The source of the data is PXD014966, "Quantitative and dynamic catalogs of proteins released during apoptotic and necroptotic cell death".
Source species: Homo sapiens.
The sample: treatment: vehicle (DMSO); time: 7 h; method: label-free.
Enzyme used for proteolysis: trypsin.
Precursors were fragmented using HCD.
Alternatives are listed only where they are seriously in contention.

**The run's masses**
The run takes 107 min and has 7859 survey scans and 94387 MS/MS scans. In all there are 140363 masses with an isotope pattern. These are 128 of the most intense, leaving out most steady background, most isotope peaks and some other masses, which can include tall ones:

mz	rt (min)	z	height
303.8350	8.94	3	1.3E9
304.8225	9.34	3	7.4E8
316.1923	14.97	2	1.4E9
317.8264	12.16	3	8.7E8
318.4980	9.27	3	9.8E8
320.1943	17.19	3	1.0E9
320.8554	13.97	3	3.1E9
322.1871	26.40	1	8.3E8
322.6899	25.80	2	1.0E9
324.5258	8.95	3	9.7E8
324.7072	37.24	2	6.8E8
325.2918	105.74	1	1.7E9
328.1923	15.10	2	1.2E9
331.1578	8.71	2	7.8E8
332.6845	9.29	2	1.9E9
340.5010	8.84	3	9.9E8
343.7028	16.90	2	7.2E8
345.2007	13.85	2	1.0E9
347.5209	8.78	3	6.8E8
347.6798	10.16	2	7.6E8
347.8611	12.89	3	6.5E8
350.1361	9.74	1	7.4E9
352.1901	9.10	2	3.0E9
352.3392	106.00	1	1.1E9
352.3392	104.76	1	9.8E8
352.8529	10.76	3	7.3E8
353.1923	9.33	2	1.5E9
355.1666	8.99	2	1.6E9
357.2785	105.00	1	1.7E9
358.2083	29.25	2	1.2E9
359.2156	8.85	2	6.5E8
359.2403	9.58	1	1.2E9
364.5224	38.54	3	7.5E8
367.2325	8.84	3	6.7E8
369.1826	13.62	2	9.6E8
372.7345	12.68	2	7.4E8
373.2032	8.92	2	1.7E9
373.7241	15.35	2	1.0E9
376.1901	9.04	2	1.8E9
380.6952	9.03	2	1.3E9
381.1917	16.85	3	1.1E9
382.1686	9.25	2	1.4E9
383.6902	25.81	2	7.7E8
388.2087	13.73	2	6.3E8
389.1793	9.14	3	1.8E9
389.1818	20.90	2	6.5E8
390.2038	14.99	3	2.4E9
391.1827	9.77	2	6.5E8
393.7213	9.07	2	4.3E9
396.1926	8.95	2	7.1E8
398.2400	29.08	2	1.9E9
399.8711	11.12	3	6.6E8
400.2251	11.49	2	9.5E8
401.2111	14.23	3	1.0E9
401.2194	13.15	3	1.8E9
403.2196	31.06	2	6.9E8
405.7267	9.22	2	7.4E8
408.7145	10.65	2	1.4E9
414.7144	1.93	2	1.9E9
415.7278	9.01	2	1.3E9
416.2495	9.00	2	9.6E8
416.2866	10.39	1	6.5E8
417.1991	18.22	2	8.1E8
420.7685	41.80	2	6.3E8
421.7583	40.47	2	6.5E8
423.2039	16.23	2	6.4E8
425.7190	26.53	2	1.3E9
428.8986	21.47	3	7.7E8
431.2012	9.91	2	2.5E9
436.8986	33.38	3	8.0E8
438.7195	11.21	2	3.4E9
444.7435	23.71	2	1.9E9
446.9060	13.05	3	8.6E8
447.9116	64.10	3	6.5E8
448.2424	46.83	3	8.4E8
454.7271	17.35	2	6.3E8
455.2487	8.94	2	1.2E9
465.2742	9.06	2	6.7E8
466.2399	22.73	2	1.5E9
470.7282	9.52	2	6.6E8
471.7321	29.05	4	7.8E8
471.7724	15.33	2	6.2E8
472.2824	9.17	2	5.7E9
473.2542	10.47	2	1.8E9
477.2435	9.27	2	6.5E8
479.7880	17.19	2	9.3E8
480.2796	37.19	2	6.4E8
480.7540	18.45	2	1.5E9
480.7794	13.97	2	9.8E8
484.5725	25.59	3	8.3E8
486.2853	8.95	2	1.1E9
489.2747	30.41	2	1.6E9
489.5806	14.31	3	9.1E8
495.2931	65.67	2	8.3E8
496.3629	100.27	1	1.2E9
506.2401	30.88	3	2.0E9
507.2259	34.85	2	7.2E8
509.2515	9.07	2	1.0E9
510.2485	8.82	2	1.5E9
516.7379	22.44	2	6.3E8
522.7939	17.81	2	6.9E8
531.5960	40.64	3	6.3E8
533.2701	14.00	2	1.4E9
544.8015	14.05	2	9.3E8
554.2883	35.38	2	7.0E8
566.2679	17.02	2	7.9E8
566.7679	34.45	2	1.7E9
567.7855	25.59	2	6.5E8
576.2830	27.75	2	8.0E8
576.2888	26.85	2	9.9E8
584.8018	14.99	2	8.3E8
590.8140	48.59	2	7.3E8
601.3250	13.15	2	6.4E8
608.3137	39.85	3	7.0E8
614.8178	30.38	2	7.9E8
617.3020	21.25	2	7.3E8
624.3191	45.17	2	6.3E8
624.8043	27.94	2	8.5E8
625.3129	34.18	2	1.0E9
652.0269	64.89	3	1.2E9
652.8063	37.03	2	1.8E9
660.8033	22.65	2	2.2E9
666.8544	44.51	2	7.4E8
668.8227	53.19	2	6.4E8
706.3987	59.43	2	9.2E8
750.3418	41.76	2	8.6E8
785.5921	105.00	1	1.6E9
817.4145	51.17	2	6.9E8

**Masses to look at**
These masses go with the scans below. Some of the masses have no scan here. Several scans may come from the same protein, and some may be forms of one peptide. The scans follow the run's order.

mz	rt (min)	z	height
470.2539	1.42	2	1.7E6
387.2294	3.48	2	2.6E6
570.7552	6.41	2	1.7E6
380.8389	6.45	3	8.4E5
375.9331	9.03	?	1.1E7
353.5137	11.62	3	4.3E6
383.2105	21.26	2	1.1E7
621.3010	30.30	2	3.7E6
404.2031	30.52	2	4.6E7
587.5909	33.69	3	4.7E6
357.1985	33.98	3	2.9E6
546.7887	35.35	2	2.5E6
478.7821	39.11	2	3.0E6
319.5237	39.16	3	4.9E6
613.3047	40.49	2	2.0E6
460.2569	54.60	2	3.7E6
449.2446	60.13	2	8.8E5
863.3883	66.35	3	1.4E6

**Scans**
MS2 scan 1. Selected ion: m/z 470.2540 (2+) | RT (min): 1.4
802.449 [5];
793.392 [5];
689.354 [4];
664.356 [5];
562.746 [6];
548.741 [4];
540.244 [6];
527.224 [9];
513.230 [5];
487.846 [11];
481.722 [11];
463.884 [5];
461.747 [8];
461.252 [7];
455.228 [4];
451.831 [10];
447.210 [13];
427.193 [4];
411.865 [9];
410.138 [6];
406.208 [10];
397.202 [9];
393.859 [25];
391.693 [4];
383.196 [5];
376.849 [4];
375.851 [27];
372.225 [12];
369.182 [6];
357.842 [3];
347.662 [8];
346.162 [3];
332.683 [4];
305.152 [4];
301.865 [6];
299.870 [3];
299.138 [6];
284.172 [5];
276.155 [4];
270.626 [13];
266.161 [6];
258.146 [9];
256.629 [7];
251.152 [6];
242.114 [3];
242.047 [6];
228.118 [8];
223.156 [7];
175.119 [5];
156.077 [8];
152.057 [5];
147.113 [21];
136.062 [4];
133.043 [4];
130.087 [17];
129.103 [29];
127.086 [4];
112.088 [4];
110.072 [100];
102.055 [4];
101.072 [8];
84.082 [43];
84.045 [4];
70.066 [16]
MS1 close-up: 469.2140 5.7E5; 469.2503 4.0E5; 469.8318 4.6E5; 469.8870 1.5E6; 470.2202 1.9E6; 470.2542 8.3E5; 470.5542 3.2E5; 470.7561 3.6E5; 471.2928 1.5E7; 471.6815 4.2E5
Annotated peaks: E-H2O immonium = 84.045; K-NH3 immonium = 84.082; Q immonium = 101.072; E immonium = 102.055; H immonium = 110.072; R-NH3 immonium = 112.088; y1-H2O = 129.103; y1-NH3 = 130.087; y1 = 147.113; a2 = 223.156; b2 = 251.152; y2-H2O = 258.146; y2 = 276.155; b5++ = 332.683; b6++ = 397.202; precursor-H2O++ = 461.252; precursor-NH3++ = 461.747; b5 = 664.356; y5 = 689.354; b6 = 793.392; y6 = 802.449
Interpretation: HLRQEEK
Estimated confidence: 75%
Not ruled out: n/a

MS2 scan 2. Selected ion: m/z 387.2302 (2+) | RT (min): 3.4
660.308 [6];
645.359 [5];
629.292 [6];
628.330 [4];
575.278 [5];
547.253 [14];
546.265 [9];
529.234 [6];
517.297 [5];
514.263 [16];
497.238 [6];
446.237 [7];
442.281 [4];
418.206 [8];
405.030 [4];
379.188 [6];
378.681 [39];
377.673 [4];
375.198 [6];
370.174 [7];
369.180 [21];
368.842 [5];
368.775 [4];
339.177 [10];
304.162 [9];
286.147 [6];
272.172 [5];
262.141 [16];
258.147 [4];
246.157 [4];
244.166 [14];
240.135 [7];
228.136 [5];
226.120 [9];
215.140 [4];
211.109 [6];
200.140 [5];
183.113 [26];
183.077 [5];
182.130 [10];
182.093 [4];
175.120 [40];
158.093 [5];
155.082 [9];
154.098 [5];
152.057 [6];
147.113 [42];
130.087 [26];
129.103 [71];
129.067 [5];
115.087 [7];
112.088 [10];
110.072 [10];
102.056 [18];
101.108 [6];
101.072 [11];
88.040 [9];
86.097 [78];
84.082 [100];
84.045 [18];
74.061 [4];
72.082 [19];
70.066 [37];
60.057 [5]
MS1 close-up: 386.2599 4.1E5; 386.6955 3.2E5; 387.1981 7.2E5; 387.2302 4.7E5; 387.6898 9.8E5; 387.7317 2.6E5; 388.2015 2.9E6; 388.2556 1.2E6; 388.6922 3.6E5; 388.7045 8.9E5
Annotated peaks: K-NH3 immonium = 84.082; L/I immonium = 86.097; D immonium = 88.040; a1 = 101.108; y1-H2O = 129.103; y1-NH3 = 130.087; y1 = 147.113; b2-H2O = 182.130; b2-NH3 = 183.113; b2 = 200.140; b3-NH3 = 240.135; y2 = 262.141; y5 = 517.297; y7-NH3 = 628.330; y7 = 645.359
Interpretation: KAGLAADK
Estimated confidence: 90%
Not ruled out: KAAENIK (5%)
Another sequence also explains some of the peaks.

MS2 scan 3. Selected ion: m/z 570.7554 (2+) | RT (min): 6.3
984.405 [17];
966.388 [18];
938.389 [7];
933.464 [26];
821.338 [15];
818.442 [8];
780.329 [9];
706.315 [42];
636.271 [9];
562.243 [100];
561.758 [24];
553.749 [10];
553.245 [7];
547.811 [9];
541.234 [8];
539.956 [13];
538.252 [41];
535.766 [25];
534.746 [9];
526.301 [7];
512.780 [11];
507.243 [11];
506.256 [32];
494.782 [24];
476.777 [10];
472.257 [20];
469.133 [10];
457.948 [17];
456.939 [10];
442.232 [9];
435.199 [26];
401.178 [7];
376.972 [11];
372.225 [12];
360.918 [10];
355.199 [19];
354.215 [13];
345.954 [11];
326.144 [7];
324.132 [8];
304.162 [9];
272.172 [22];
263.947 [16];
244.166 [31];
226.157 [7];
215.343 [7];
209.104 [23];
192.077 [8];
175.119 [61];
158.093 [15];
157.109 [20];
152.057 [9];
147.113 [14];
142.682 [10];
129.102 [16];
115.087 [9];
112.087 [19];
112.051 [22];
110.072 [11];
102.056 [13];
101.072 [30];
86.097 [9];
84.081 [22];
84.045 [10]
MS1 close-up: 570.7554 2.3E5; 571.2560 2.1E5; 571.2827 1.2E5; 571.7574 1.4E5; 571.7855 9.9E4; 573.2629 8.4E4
Annotated peaks: E-H2O immonium = 84.045; E immonium = 102.056; R-NH3 immonium = 112.087; y1-H2O = 157.109; y1-NH3 = 158.093; y1 = 175.119; y2 = 304.162; y4-NH3 = 401.178; b3 = 435.199; precursor-H2O++ = 561.758; precursor-NH3++ = 562.243; b5 = 636.271; y7 = 706.315; b7 = 780.329; y8 = 821.338; b9 = 966.388; y9 = 984.405
Interpretation: RYDSNSGGER
Estimated confidence: 99%
Not ruled out: n/a

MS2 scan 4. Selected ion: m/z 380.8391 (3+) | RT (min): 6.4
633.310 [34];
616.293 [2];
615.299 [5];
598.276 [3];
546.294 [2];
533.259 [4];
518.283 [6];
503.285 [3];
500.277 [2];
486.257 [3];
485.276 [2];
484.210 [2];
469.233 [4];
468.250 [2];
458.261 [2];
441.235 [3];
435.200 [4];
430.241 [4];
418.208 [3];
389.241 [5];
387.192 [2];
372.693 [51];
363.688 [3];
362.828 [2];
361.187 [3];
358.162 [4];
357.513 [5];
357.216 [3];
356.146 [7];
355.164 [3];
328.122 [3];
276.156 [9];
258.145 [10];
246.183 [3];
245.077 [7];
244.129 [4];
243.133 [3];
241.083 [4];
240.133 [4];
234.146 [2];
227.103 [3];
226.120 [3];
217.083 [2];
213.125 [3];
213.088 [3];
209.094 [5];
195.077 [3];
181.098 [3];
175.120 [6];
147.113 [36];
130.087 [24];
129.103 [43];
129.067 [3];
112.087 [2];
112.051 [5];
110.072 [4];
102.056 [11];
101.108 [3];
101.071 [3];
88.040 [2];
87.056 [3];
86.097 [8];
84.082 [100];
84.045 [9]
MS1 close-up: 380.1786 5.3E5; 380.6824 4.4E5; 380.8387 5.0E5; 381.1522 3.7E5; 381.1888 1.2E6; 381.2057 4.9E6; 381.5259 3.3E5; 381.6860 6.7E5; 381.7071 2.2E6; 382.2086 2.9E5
Annotated peaks: E-H2O immonium = 84.045; N immonium = 87.056; D immonium = 88.040; E immonium = 102.056; R-NH3 immonium = 112.087; y1 = 175.120; y3++ = 181.098; b3-H2O++ = 209.094; y3 = 361.187; y4 = 418.208; b3 = 435.200
Interpretation: RYDSNSGGER
Estimated confidence: 90%
Not ruled out: n/a

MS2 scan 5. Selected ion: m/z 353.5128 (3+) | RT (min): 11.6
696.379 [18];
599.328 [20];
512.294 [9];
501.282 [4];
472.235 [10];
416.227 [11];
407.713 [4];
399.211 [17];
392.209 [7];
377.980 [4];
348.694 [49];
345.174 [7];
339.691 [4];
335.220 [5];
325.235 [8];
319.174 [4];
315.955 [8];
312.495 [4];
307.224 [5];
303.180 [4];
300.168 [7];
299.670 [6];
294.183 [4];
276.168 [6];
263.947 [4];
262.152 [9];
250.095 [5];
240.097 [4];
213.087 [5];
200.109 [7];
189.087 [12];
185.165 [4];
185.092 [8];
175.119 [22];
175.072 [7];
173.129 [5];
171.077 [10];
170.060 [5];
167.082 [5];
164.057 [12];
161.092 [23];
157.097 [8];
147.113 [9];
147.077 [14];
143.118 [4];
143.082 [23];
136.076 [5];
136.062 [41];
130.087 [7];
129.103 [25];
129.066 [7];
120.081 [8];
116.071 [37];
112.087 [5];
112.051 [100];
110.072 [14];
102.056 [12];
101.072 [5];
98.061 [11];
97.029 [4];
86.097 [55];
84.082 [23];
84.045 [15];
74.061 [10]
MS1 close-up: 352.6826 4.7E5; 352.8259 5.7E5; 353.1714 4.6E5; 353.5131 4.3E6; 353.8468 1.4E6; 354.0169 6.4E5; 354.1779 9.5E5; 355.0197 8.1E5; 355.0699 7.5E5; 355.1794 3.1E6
Annotated peaks: T immonium = 74.061; L/I immonium = 86.097; H immonium = 110.072; R-NH3 immonium = 112.087; a2 = 161.092; b2-H2O = 171.077; y1 = 175.119; b2 = 189.087; y3++ = 200.109; y2 = 262.152; y5++ = 300.168; y6-H2O++ = 339.691; y6++ = 348.694; y7++ = 392.209; y3 = 399.211; y4 = 512.294; y5 = 599.328; y6 = 696.379
Interpretation: STSSPSLHSR
Estimated confidence: 99%
Not ruled out: n/a

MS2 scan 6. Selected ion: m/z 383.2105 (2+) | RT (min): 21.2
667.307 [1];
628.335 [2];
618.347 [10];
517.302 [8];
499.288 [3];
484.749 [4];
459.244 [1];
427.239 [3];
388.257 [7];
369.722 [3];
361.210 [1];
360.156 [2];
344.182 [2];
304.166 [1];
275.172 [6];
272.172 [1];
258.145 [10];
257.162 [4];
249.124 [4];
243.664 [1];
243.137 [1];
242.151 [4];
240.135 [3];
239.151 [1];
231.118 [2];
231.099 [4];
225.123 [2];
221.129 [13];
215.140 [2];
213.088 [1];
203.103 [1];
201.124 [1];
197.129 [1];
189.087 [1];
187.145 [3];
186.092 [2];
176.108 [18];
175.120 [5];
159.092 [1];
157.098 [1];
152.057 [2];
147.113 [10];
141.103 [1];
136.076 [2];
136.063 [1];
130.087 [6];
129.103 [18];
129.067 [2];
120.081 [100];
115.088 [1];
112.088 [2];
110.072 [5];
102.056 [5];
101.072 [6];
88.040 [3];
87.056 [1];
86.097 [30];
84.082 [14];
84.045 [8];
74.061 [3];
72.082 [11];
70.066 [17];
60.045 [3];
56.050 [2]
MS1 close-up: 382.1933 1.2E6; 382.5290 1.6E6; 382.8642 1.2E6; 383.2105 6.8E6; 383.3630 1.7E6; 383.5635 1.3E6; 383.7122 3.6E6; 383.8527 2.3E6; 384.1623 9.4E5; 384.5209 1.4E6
Annotated peaks: none
Interpretation: unidentified

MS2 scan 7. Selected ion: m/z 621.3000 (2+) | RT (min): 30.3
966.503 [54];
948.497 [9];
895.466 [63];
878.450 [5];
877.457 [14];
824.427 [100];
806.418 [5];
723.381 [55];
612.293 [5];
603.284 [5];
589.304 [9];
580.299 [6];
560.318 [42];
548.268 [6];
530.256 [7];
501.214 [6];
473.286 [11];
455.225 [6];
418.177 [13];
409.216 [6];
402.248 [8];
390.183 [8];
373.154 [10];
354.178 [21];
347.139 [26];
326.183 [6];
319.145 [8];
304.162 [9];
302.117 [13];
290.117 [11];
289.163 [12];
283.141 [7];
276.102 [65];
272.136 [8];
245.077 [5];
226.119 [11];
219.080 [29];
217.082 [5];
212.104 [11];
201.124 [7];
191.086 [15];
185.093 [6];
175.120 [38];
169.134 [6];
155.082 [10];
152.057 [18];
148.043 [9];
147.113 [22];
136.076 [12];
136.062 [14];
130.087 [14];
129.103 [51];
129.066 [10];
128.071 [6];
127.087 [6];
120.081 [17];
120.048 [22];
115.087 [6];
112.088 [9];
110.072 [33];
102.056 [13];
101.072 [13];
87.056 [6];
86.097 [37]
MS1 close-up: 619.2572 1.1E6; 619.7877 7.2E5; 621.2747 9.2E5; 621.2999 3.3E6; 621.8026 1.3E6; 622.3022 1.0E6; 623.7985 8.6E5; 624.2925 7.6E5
Annotated peaks: L/I immonium = 86.097; N immonium = 87.056; a2 = 101.072; R-NH3 immonium = 112.088; b2 = 129.066; Y immonium = 136.076; y1 = 175.120; int AM[Oxidation]-CO = 191.086; b3-CH4SO = 212.104; int AM[Oxidation] = 219.080; y2-NH3 = 272.136; b3 = 276.102; b4-CH4SO = 283.141; y2 = 289.163; int AM[Oxidation]A = 290.117; a4 = 319.145; b4 = 347.139; b5-CH4SO = 354.178; a5 = 390.183; y3 = 402.248; b5 = 418.177; b6-CH4SO = 455.225; y4 = 473.286; b6-H2O = 501.214; y10-H2O++ = 548.268; y5 = 560.318; precursor-CH4SO++ = 589.304; precursor-H2O++ = 612.293; y6 = 723.381; y7-H2O = 806.418; y7 = 824.427; y8-H2O = 877.457; y8 = 895.466; y9-H2O = 948.497; y9 = 966.503
Interpretation: GAM[Oxidation]AATYSALNR
Estimated confidence: 99%
Not ruled out: n/a

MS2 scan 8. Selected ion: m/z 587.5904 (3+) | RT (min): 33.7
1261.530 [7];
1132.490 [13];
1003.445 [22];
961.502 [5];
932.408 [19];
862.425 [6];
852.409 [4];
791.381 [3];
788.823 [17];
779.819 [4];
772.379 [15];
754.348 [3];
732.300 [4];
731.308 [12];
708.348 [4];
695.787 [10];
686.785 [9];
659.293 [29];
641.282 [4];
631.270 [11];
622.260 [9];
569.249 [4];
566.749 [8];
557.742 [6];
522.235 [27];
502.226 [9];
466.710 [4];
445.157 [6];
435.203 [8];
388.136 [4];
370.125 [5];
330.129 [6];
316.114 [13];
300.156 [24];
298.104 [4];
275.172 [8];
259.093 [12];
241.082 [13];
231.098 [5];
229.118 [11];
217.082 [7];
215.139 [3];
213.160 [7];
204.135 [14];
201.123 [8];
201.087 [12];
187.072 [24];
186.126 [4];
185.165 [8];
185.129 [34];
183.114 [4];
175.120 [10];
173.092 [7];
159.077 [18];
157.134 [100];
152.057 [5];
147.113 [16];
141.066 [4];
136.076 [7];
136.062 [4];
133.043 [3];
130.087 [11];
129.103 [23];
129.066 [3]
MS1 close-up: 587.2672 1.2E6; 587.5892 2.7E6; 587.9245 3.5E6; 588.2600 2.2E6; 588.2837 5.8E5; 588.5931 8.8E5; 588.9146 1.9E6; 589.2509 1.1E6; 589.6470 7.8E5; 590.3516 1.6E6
Annotated peaks: int AG = 129.066; y1-H2O = 129.103; y1-NH3 = 130.087; C(cam) immonium = 133.043; y1 = 147.113; a2 = 157.134; int DA-CO = 159.077; int AE-CO = 173.092; b2 = 185.129; y2-H2O = 186.126; int DA = 187.072; int AE = 201.087; int LD-CO = 201.123; y2 = 204.135; int LD = 229.118; int EE-CO = 231.098; int EE-H2O = 241.082; int EE = 259.093; y3 = 275.172; int DAE-H2O = 298.104; b3 = 300.156; int DAE = 316.114; int AEE = 330.129; int EEE-H2O = 370.125; int EEE = 388.136; y4 = 435.203; int DAEE = 445.157; y8++ = 466.710; y9++ = 502.226; y5 = 522.235; y10-H2O++ = 557.742; y10++ = 566.749; y11-H2O++ = 622.260; y11++ = 631.270; y6-H2O = 641.282; y6 = 659.293; y12-H2O++ = 686.785; y12++ = 695.787; y13++ = 731.308; y7 = 772.379; y14-H2O++ = 779.819; y14++ = 788.823; y8 = 932.408; y9 = 1003.445; y10 = 1132.490; y11 = 1261.530
Interpretation: ALDAEEEAC[Carbamidomethyl]LHSC[Carbamidomethyl]AGK
Estimated confidence: 99%
Not ruled out: n/a

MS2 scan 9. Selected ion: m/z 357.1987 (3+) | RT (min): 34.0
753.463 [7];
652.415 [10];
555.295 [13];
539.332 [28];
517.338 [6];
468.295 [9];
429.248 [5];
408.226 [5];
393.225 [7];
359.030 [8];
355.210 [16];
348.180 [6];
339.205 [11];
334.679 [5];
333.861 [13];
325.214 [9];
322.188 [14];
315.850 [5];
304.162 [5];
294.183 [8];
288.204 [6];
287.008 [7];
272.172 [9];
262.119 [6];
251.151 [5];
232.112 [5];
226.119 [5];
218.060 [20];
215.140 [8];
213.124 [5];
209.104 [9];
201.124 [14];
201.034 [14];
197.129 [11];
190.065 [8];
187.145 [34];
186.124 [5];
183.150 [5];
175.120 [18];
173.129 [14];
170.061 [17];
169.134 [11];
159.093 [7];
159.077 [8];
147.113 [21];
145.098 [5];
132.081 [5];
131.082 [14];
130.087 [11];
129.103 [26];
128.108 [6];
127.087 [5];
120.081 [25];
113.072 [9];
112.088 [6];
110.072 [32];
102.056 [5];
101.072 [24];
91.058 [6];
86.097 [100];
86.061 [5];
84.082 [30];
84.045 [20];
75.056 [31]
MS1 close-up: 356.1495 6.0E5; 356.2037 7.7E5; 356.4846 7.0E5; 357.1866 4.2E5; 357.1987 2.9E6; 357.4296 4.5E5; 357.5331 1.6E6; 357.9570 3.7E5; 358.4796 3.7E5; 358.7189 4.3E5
Annotated peaks: K-NH3 immonium = 84.082; L/I immonium = 86.097; H immonium = 110.072; y1-H2O = 129.103; y1-NH3 = 130.087; y1 = 147.113; a2 = 190.065; y2-NH3 = 201.124; b2 = 218.060; int AIH = 322.188; y3 = 355.210; int AIHA = 393.225; y4 = 468.295; y5 = 539.332; y6 = 652.415; y7 = 753.463
Interpretation: GC[Carbamidomethyl]VTIAIHAK
Estimated confidence: 99%
Not ruled out: n/a

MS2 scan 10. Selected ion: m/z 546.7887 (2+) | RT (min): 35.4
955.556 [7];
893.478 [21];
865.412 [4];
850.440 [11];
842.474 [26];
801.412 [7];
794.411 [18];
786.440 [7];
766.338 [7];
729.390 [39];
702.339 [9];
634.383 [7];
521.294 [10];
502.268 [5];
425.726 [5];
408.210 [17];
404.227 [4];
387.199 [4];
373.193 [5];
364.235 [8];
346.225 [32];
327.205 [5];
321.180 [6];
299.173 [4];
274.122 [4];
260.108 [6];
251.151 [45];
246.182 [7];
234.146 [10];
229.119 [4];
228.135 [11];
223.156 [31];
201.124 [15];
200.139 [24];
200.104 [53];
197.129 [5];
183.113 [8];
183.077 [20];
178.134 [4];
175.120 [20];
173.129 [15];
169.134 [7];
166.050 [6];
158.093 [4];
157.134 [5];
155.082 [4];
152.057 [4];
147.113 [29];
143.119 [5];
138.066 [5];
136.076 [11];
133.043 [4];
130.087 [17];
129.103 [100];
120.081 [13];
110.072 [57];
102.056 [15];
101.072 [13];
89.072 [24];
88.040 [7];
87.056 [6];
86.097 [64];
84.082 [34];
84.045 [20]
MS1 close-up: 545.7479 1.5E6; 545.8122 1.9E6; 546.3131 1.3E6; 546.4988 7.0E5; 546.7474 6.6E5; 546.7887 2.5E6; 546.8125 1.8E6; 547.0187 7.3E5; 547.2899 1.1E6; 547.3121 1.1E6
Annotated peaks: Q-NH3 immonium = 84.045; K-NH3 immonium = 84.082; L/I immonium = 86.097; Q immonium = 101.072; y1-H2O = 129.103; y1-NH3 = 130.087; C(cam) immonium = 133.043; y1 = 147.113; b2-NH3 = 183.077; b2 = 200.104; y2 = 234.146; b3 = 299.173; y3 = 321.180; int VC[Carbamidomethyl]L = 373.193; y4 = 408.210; y9-H2O++ = 502.268; y5 = 521.294; y6 = 634.383; y7 = 794.411; y8 = 893.478
Interpretation: AQVC[Carbamidomethyl]LISSSK
Estimated confidence: 99%
Not ruled out: n/a
Probable second peptide in the scan: HLLPVETQR, charge 2, m/z 546.81; its peaks: y1 = 175.120; b2 = 251.151; b3 = 364.235; y3 = 404.227; y6 = 729.390; y7 = 842.474; y8 = 955.556

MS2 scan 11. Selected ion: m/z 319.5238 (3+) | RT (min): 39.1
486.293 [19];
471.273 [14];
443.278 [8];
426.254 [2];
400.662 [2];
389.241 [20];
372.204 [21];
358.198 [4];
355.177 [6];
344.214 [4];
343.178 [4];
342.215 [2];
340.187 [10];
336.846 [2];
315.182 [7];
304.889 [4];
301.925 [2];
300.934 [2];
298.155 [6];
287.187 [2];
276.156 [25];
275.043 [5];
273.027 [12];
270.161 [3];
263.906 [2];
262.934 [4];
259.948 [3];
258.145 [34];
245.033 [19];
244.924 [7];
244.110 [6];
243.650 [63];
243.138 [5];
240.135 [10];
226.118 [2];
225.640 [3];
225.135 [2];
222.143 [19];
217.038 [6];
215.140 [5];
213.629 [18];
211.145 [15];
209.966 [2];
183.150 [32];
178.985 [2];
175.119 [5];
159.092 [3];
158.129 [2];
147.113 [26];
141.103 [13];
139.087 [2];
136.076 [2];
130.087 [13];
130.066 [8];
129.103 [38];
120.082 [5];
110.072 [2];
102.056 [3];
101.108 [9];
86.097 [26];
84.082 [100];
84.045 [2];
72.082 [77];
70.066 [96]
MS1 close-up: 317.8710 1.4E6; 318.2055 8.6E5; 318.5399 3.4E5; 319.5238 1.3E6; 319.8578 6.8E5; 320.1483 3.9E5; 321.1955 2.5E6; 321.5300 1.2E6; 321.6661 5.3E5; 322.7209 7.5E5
Annotated peaks: P immonium = 70.066; V immonium = 72.082; E-H2O immonium = 84.045; K-NH3 immonium = 84.082; L/I immonium = 86.097; a1 = 101.108; E immonium = 102.056; y1-H2O = 129.103; y1-NH3 = 130.087; y1 = 147.113; W immonium = 159.092; int PI-CO = 183.150; int PI = 211.145; y4++ = 243.650; int WG = 244.110; y2-H2O = 258.145; y2 = 276.156; a2 = 287.187; b2-NH3 = 298.155; b2 = 315.182; int PIE = 340.187; int WGV = 343.178; b3-NH3 = 355.177; b3 = 372.204; y3 = 389.241; a4 = 443.278; b4 = 471.273; y4 = 486.293
Interpretation: KWGVPIEK
Estimated confidence: 99%
Not ruled out: n/a

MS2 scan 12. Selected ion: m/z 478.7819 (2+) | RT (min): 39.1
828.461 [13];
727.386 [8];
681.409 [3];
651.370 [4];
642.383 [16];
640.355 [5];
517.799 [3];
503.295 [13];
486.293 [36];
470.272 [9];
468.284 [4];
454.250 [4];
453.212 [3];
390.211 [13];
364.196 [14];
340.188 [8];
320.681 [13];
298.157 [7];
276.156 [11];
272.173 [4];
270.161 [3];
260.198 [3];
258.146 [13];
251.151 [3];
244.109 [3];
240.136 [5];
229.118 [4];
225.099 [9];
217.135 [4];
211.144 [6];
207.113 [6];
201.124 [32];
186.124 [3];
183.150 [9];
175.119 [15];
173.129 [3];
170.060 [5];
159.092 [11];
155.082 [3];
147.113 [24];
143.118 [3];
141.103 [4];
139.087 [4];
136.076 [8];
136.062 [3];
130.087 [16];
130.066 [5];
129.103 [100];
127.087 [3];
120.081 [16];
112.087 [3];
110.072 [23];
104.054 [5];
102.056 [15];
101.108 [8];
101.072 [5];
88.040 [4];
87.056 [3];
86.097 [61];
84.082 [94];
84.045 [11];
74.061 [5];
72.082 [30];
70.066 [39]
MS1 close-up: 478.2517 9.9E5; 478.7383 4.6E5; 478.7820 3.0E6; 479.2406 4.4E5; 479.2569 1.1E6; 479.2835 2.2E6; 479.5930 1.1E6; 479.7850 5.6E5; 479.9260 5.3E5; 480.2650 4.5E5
The same neutral mass as scan 11, in a different charge state and at about the same time. The peaks in common include scan 11's y1, y2 and y4.
Annotated peaks: P immonium = 70.066; V immonium = 72.082; E-H2O immonium = 84.045; K-NH3 immonium = 84.082; L/I immonium = 86.097; a1 = 101.108; E immonium = 102.056; y1-H2O = 129.103; y1-NH3 = 130.087; y1 = 147.113; W immonium = 159.092; y2-H2O = 258.146; y2 = 276.156; b2-NH3 = 298.157; int PIE = 340.188; b4-NH3 = 454.250; y4-H2O = 468.284; precursor-NH3++ = 470.272; y4 = 486.293; y6 = 642.383; b6 = 681.409; y7 = 828.461
Interpretation: KWGVPIEK
Estimated confidence: 99%
Not ruled out: n/a

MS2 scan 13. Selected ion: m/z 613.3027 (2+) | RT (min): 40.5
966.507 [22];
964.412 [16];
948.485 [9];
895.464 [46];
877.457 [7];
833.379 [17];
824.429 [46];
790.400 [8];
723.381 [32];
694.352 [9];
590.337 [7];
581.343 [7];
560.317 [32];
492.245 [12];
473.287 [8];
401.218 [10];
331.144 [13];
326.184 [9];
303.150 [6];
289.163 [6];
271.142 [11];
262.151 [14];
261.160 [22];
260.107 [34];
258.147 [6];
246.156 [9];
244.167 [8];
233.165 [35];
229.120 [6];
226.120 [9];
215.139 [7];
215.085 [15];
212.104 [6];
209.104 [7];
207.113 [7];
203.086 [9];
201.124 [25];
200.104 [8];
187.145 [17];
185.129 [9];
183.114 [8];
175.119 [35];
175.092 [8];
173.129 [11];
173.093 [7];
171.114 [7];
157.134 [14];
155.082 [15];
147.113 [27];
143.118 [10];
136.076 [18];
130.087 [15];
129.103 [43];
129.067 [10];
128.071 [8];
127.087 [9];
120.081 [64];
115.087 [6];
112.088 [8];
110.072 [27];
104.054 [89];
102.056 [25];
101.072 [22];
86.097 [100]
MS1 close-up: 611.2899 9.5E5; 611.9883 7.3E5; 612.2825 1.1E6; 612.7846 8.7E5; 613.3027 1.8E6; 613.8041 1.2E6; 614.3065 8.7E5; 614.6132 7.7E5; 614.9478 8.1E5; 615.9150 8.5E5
Compared with scan 7, the neutral mass is about 15.99 Da lighter. Recurring here: that scan's y1, y2, y4, y5, y6, y7, y8 and y9. Moved by the same mass: scan 7's b3 to 260.107, b4 to 331.144.
Annotated peaks: L/I immonium = 86.097; a2 = 101.072; M immonium = 104.054; R-NH3 immonium = 112.088; b2 = 129.067; Y immonium = 136.076; int AT-H2O = 155.082; int AL-CO = 157.134; int AT = 173.093; int AM-CO = 175.092; y1 = 175.119; int AL = 185.129; int AM = 203.086; b3 = 260.107; y2 = 289.163; a4 = 303.150; b4 = 331.144; y4 = 473.287; y5 = 560.317; y6 = 723.381; y7 = 824.429; y8-H2O = 877.457; y8 = 895.464; y9-H2O = 948.485; y9 = 966.507
Interpretation: GAMAATYSALNR
Estimated confidence: 99%
Not ruled out: n/a

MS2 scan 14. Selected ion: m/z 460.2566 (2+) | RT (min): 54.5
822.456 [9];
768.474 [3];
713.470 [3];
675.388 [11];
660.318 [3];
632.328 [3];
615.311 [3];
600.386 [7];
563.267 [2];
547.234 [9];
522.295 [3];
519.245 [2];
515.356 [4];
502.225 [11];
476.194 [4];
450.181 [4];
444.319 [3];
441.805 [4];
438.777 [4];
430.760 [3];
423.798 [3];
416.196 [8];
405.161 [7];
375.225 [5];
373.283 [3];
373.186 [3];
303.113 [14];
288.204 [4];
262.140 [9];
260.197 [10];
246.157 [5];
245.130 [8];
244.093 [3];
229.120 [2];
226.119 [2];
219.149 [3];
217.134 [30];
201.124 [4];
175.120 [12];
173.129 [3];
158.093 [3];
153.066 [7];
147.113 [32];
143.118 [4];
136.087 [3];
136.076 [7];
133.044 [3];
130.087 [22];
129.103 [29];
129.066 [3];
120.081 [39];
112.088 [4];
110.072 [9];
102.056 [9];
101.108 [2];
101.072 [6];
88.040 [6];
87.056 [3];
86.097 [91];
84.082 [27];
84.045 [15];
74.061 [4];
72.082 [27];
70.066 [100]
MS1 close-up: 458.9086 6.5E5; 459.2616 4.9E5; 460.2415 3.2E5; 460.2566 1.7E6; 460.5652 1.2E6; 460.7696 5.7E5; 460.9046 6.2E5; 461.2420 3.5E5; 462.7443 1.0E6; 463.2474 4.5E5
Annotated peaks: P immonium = 70.066; K-NH3 immonium = 84.082; L/I immonium = 86.097; K immonium = 101.108; F immonium = 120.081; y1-H2O = 129.103; y1-NH3 = 130.087; C(cam) immonium = 133.044; y1 = 147.113; a2 = 217.134; b2 = 245.130; y2 = 260.197; int C[Carbamidomethyl]AA = 303.113; y3 = 373.283; b3 = 405.161; int C[Carbamidomethyl]AAL = 416.196; y4 = 444.319; int FC[Carbamidomethyl]AA = 450.181; b4 = 476.194; y5 = 515.356; b5 = 547.234; a6 = 632.328; b6 = 660.318; y6 = 675.388; y7 = 822.456
Interpretation: PFC[Carbamidomethyl]AALLK
Estimated confidence: 99%
Not ruled out: n/a

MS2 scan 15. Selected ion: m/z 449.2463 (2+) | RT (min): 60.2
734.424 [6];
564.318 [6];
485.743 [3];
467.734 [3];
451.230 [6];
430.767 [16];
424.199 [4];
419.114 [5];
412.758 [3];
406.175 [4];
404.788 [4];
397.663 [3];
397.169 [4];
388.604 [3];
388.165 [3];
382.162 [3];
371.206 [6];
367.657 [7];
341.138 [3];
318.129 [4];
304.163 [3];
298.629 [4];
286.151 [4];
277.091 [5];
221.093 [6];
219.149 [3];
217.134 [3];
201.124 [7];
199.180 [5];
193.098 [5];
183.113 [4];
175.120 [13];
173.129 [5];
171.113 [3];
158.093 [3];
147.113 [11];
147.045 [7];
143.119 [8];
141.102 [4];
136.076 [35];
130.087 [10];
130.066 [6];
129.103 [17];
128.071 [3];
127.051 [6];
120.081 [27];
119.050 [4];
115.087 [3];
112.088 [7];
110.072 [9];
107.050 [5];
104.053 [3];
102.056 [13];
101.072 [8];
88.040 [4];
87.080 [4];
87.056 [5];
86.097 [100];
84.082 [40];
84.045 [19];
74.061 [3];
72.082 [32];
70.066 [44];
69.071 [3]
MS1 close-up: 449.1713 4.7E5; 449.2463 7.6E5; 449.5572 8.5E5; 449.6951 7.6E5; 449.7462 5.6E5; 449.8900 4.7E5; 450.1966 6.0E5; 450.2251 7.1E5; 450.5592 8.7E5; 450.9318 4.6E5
Annotated peaks: E-H2O immonium = 84.045; L/I immonium = 86.097; E immonium = 102.056; R-NH3 immonium = 112.088; F immonium = 120.081; Y immonium = 136.076; y1-NH3 = 158.093; y1 = 175.120; a2 = 193.098; b2 = 221.093; y2-H2O = 286.151; y2 = 304.163; y3 = 451.230; y4 = 564.318; y6 = 734.424
Interpretation: YGLLFER
Estimated confidence: 99%
Not ruled out: n/a

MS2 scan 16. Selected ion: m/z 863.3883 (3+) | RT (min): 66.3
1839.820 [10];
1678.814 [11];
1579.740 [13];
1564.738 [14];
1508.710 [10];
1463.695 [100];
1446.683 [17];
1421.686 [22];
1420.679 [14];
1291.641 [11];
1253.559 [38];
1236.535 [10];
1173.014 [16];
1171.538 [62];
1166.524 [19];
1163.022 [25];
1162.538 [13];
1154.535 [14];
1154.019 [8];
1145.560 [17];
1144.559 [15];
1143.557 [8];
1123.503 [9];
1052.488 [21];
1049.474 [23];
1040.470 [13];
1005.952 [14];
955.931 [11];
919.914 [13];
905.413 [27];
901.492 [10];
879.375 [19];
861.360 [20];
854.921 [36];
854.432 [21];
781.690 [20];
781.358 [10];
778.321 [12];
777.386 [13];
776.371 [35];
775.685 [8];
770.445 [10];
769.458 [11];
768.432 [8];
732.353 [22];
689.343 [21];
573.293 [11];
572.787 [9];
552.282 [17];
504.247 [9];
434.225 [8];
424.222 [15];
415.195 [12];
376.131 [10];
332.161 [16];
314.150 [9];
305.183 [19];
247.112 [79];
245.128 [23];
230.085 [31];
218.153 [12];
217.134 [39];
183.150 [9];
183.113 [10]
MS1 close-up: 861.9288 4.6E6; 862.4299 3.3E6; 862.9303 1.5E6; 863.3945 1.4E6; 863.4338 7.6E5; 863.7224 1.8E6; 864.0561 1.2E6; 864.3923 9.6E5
Annotated peaks: b2-CH4SO = 183.113; int PF-CO = 217.134; int PF = 245.128; b2 = 247.112; int PFS-H2O = 314.150; int PFS = 332.161; int C[Carbamidomethyl]NT = 376.131; y3 = 424.222; int PFSTA = 504.247; y4 = 552.282; y5 = 689.343; y12++ = 732.353; y6 = 776.371; y20+++ = 781.358; y20+++ isotope = 781.690; y7 = 905.413; y15++ = 919.914; y17++ = 1005.952; y18-H2O++ = 1040.470; y18++ = 1049.474; y8 = 1052.488; y20-H2O++ = 1162.538; y20-NH3++ = 1163.022; y9 = 1166.524; y20++ = 1171.538; y10-NH3 = 1236.535; y10 = 1253.559; y12-NH3 = 1446.683; y12 = 1463.695; y13 = 1564.738
Interpretation: VM[Oxidation]PFSTAC[Carbamidomethyl]NTPLSNFESHQNYK
Estimated confidence: 99%
Not ruled out: n/a

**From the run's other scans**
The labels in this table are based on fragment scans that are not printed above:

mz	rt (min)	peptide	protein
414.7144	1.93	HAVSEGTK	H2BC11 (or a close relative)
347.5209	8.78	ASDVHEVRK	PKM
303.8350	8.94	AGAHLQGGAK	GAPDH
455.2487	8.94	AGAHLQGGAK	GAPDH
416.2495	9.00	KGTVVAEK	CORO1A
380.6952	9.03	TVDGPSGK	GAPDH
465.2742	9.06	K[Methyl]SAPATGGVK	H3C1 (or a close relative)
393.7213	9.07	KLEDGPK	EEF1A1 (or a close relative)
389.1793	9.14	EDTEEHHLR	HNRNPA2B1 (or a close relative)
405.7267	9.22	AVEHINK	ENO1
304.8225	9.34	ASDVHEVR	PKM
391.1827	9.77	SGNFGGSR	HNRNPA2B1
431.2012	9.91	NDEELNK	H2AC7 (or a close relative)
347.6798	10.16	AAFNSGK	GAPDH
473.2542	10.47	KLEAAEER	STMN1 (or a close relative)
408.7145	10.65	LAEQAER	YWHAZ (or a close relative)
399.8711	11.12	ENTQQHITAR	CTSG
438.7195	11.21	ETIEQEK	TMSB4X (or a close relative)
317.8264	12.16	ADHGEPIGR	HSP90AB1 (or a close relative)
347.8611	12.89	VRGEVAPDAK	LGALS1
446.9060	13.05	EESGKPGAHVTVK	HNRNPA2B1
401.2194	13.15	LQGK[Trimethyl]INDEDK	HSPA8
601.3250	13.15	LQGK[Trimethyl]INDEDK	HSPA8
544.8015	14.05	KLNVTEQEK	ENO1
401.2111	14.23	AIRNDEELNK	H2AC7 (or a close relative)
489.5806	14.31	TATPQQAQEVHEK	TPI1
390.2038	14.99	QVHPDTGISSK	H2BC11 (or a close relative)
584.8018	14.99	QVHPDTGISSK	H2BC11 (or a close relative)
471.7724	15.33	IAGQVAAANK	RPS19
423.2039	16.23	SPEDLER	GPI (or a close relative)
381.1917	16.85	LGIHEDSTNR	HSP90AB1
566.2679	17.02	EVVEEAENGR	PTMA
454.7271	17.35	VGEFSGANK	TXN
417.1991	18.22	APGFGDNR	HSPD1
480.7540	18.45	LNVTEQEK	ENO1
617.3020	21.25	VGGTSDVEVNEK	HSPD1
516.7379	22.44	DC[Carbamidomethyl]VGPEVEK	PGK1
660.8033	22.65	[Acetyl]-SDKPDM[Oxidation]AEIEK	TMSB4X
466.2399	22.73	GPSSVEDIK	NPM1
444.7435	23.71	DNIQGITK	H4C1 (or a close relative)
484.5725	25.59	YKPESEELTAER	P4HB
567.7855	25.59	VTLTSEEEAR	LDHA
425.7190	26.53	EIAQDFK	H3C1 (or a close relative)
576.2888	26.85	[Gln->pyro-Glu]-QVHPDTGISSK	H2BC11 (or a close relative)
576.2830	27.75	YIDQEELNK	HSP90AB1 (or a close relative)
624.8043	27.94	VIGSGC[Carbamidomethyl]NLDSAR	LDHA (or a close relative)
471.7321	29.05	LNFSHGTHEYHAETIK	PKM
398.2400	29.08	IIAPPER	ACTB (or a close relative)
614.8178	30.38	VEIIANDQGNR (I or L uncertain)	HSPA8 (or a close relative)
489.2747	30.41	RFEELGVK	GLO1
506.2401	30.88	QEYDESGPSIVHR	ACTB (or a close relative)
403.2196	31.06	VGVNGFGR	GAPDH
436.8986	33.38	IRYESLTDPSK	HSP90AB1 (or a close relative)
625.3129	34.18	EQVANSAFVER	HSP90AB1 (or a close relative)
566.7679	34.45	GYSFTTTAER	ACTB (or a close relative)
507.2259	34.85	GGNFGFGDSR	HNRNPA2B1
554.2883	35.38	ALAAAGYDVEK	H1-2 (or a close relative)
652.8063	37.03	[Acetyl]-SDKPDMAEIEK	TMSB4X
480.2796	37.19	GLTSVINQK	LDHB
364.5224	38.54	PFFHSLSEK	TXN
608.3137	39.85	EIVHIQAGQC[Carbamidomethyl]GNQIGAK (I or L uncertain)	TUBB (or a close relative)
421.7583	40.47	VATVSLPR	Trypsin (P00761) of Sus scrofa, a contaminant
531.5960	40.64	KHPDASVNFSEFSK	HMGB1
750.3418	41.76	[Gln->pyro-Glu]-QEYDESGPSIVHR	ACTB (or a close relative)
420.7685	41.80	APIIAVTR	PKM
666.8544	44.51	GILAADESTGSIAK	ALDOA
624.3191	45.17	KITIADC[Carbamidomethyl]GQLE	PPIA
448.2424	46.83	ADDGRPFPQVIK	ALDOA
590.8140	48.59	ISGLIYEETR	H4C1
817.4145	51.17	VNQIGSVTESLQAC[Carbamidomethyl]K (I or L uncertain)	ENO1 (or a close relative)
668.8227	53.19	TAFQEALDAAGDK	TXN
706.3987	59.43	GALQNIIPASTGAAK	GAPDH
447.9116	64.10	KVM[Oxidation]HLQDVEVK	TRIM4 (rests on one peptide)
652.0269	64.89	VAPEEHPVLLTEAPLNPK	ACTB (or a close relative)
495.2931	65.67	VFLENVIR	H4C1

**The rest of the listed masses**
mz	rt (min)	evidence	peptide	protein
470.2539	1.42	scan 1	HLRQEEK (uncertain)	STING1, if the peptide is right
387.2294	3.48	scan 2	KAGLAADK	CKAP5
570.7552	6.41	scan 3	RYDSNSGGER	PSMC1
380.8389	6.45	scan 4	RYDSNSGGER	PSMC1
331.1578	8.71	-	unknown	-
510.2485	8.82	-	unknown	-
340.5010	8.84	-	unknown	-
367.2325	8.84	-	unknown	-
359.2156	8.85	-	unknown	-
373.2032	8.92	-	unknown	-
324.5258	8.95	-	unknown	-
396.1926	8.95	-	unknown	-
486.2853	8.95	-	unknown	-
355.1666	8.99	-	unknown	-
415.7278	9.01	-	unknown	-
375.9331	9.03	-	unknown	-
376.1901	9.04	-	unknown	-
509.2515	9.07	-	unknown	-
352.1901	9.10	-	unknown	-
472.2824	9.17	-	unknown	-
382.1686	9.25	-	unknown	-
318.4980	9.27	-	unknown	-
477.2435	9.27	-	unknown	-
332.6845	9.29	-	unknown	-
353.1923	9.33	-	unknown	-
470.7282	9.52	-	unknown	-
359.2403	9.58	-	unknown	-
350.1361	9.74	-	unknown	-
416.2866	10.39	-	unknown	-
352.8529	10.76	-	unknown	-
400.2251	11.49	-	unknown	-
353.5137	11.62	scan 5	STSSPSLHSR	ANAPC1
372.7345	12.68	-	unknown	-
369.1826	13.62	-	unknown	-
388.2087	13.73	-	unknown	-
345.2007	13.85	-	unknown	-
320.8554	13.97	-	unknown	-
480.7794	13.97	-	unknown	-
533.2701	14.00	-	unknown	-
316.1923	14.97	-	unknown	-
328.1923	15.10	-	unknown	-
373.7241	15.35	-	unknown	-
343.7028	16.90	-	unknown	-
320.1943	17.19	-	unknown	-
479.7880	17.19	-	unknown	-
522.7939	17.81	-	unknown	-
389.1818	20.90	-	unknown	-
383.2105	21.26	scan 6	unknown	-
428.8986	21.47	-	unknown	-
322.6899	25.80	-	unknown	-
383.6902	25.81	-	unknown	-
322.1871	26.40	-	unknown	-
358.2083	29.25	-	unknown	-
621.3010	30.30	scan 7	GAM[Oxidation]AATYSALNR	RPS6KA3
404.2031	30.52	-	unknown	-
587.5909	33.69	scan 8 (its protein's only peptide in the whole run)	ALDAEEEAC[Carbamidomethyl]LHSC[Carbamidomethyl]AGK	TIMM10B (rests on one peptide)
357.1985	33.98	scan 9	GC[Carbamidomethyl]VTIAIHAK	C15orf40
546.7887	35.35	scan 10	AQVC[Carbamidomethyl]LISSSK	GTF3C3
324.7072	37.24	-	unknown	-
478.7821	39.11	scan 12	KWGVPIEK	TOP1
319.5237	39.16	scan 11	KWGVPIEK	TOP1
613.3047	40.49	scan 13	GAMAATYSALNR	RPS6KA3
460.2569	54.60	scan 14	PFC[Carbamidomethyl]AALLK	CKAP5
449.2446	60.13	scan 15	YGLLFER	ANAPC1
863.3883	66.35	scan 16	VM[Oxidation]PFSTAC[Carbamidomethyl]NTPLSNFESHQNYK	IARS1
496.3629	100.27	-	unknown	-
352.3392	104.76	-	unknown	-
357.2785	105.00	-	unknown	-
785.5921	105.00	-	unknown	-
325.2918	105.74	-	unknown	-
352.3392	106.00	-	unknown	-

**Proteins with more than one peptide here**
- Scans 2 and 14: 2 peptides of Cytoskeleton-associated protein 5 (CKAP5, Q14008). These scans cover residues 439-446 and 504-511 of its 2032 residues.
- Scans 5 and 15: 2 peptides of Anaphase-promoting complex subunit 1 (ANAPC1, Q9H1A4). These scans cover residues 185-191 and 331-340 of its 1944 residues.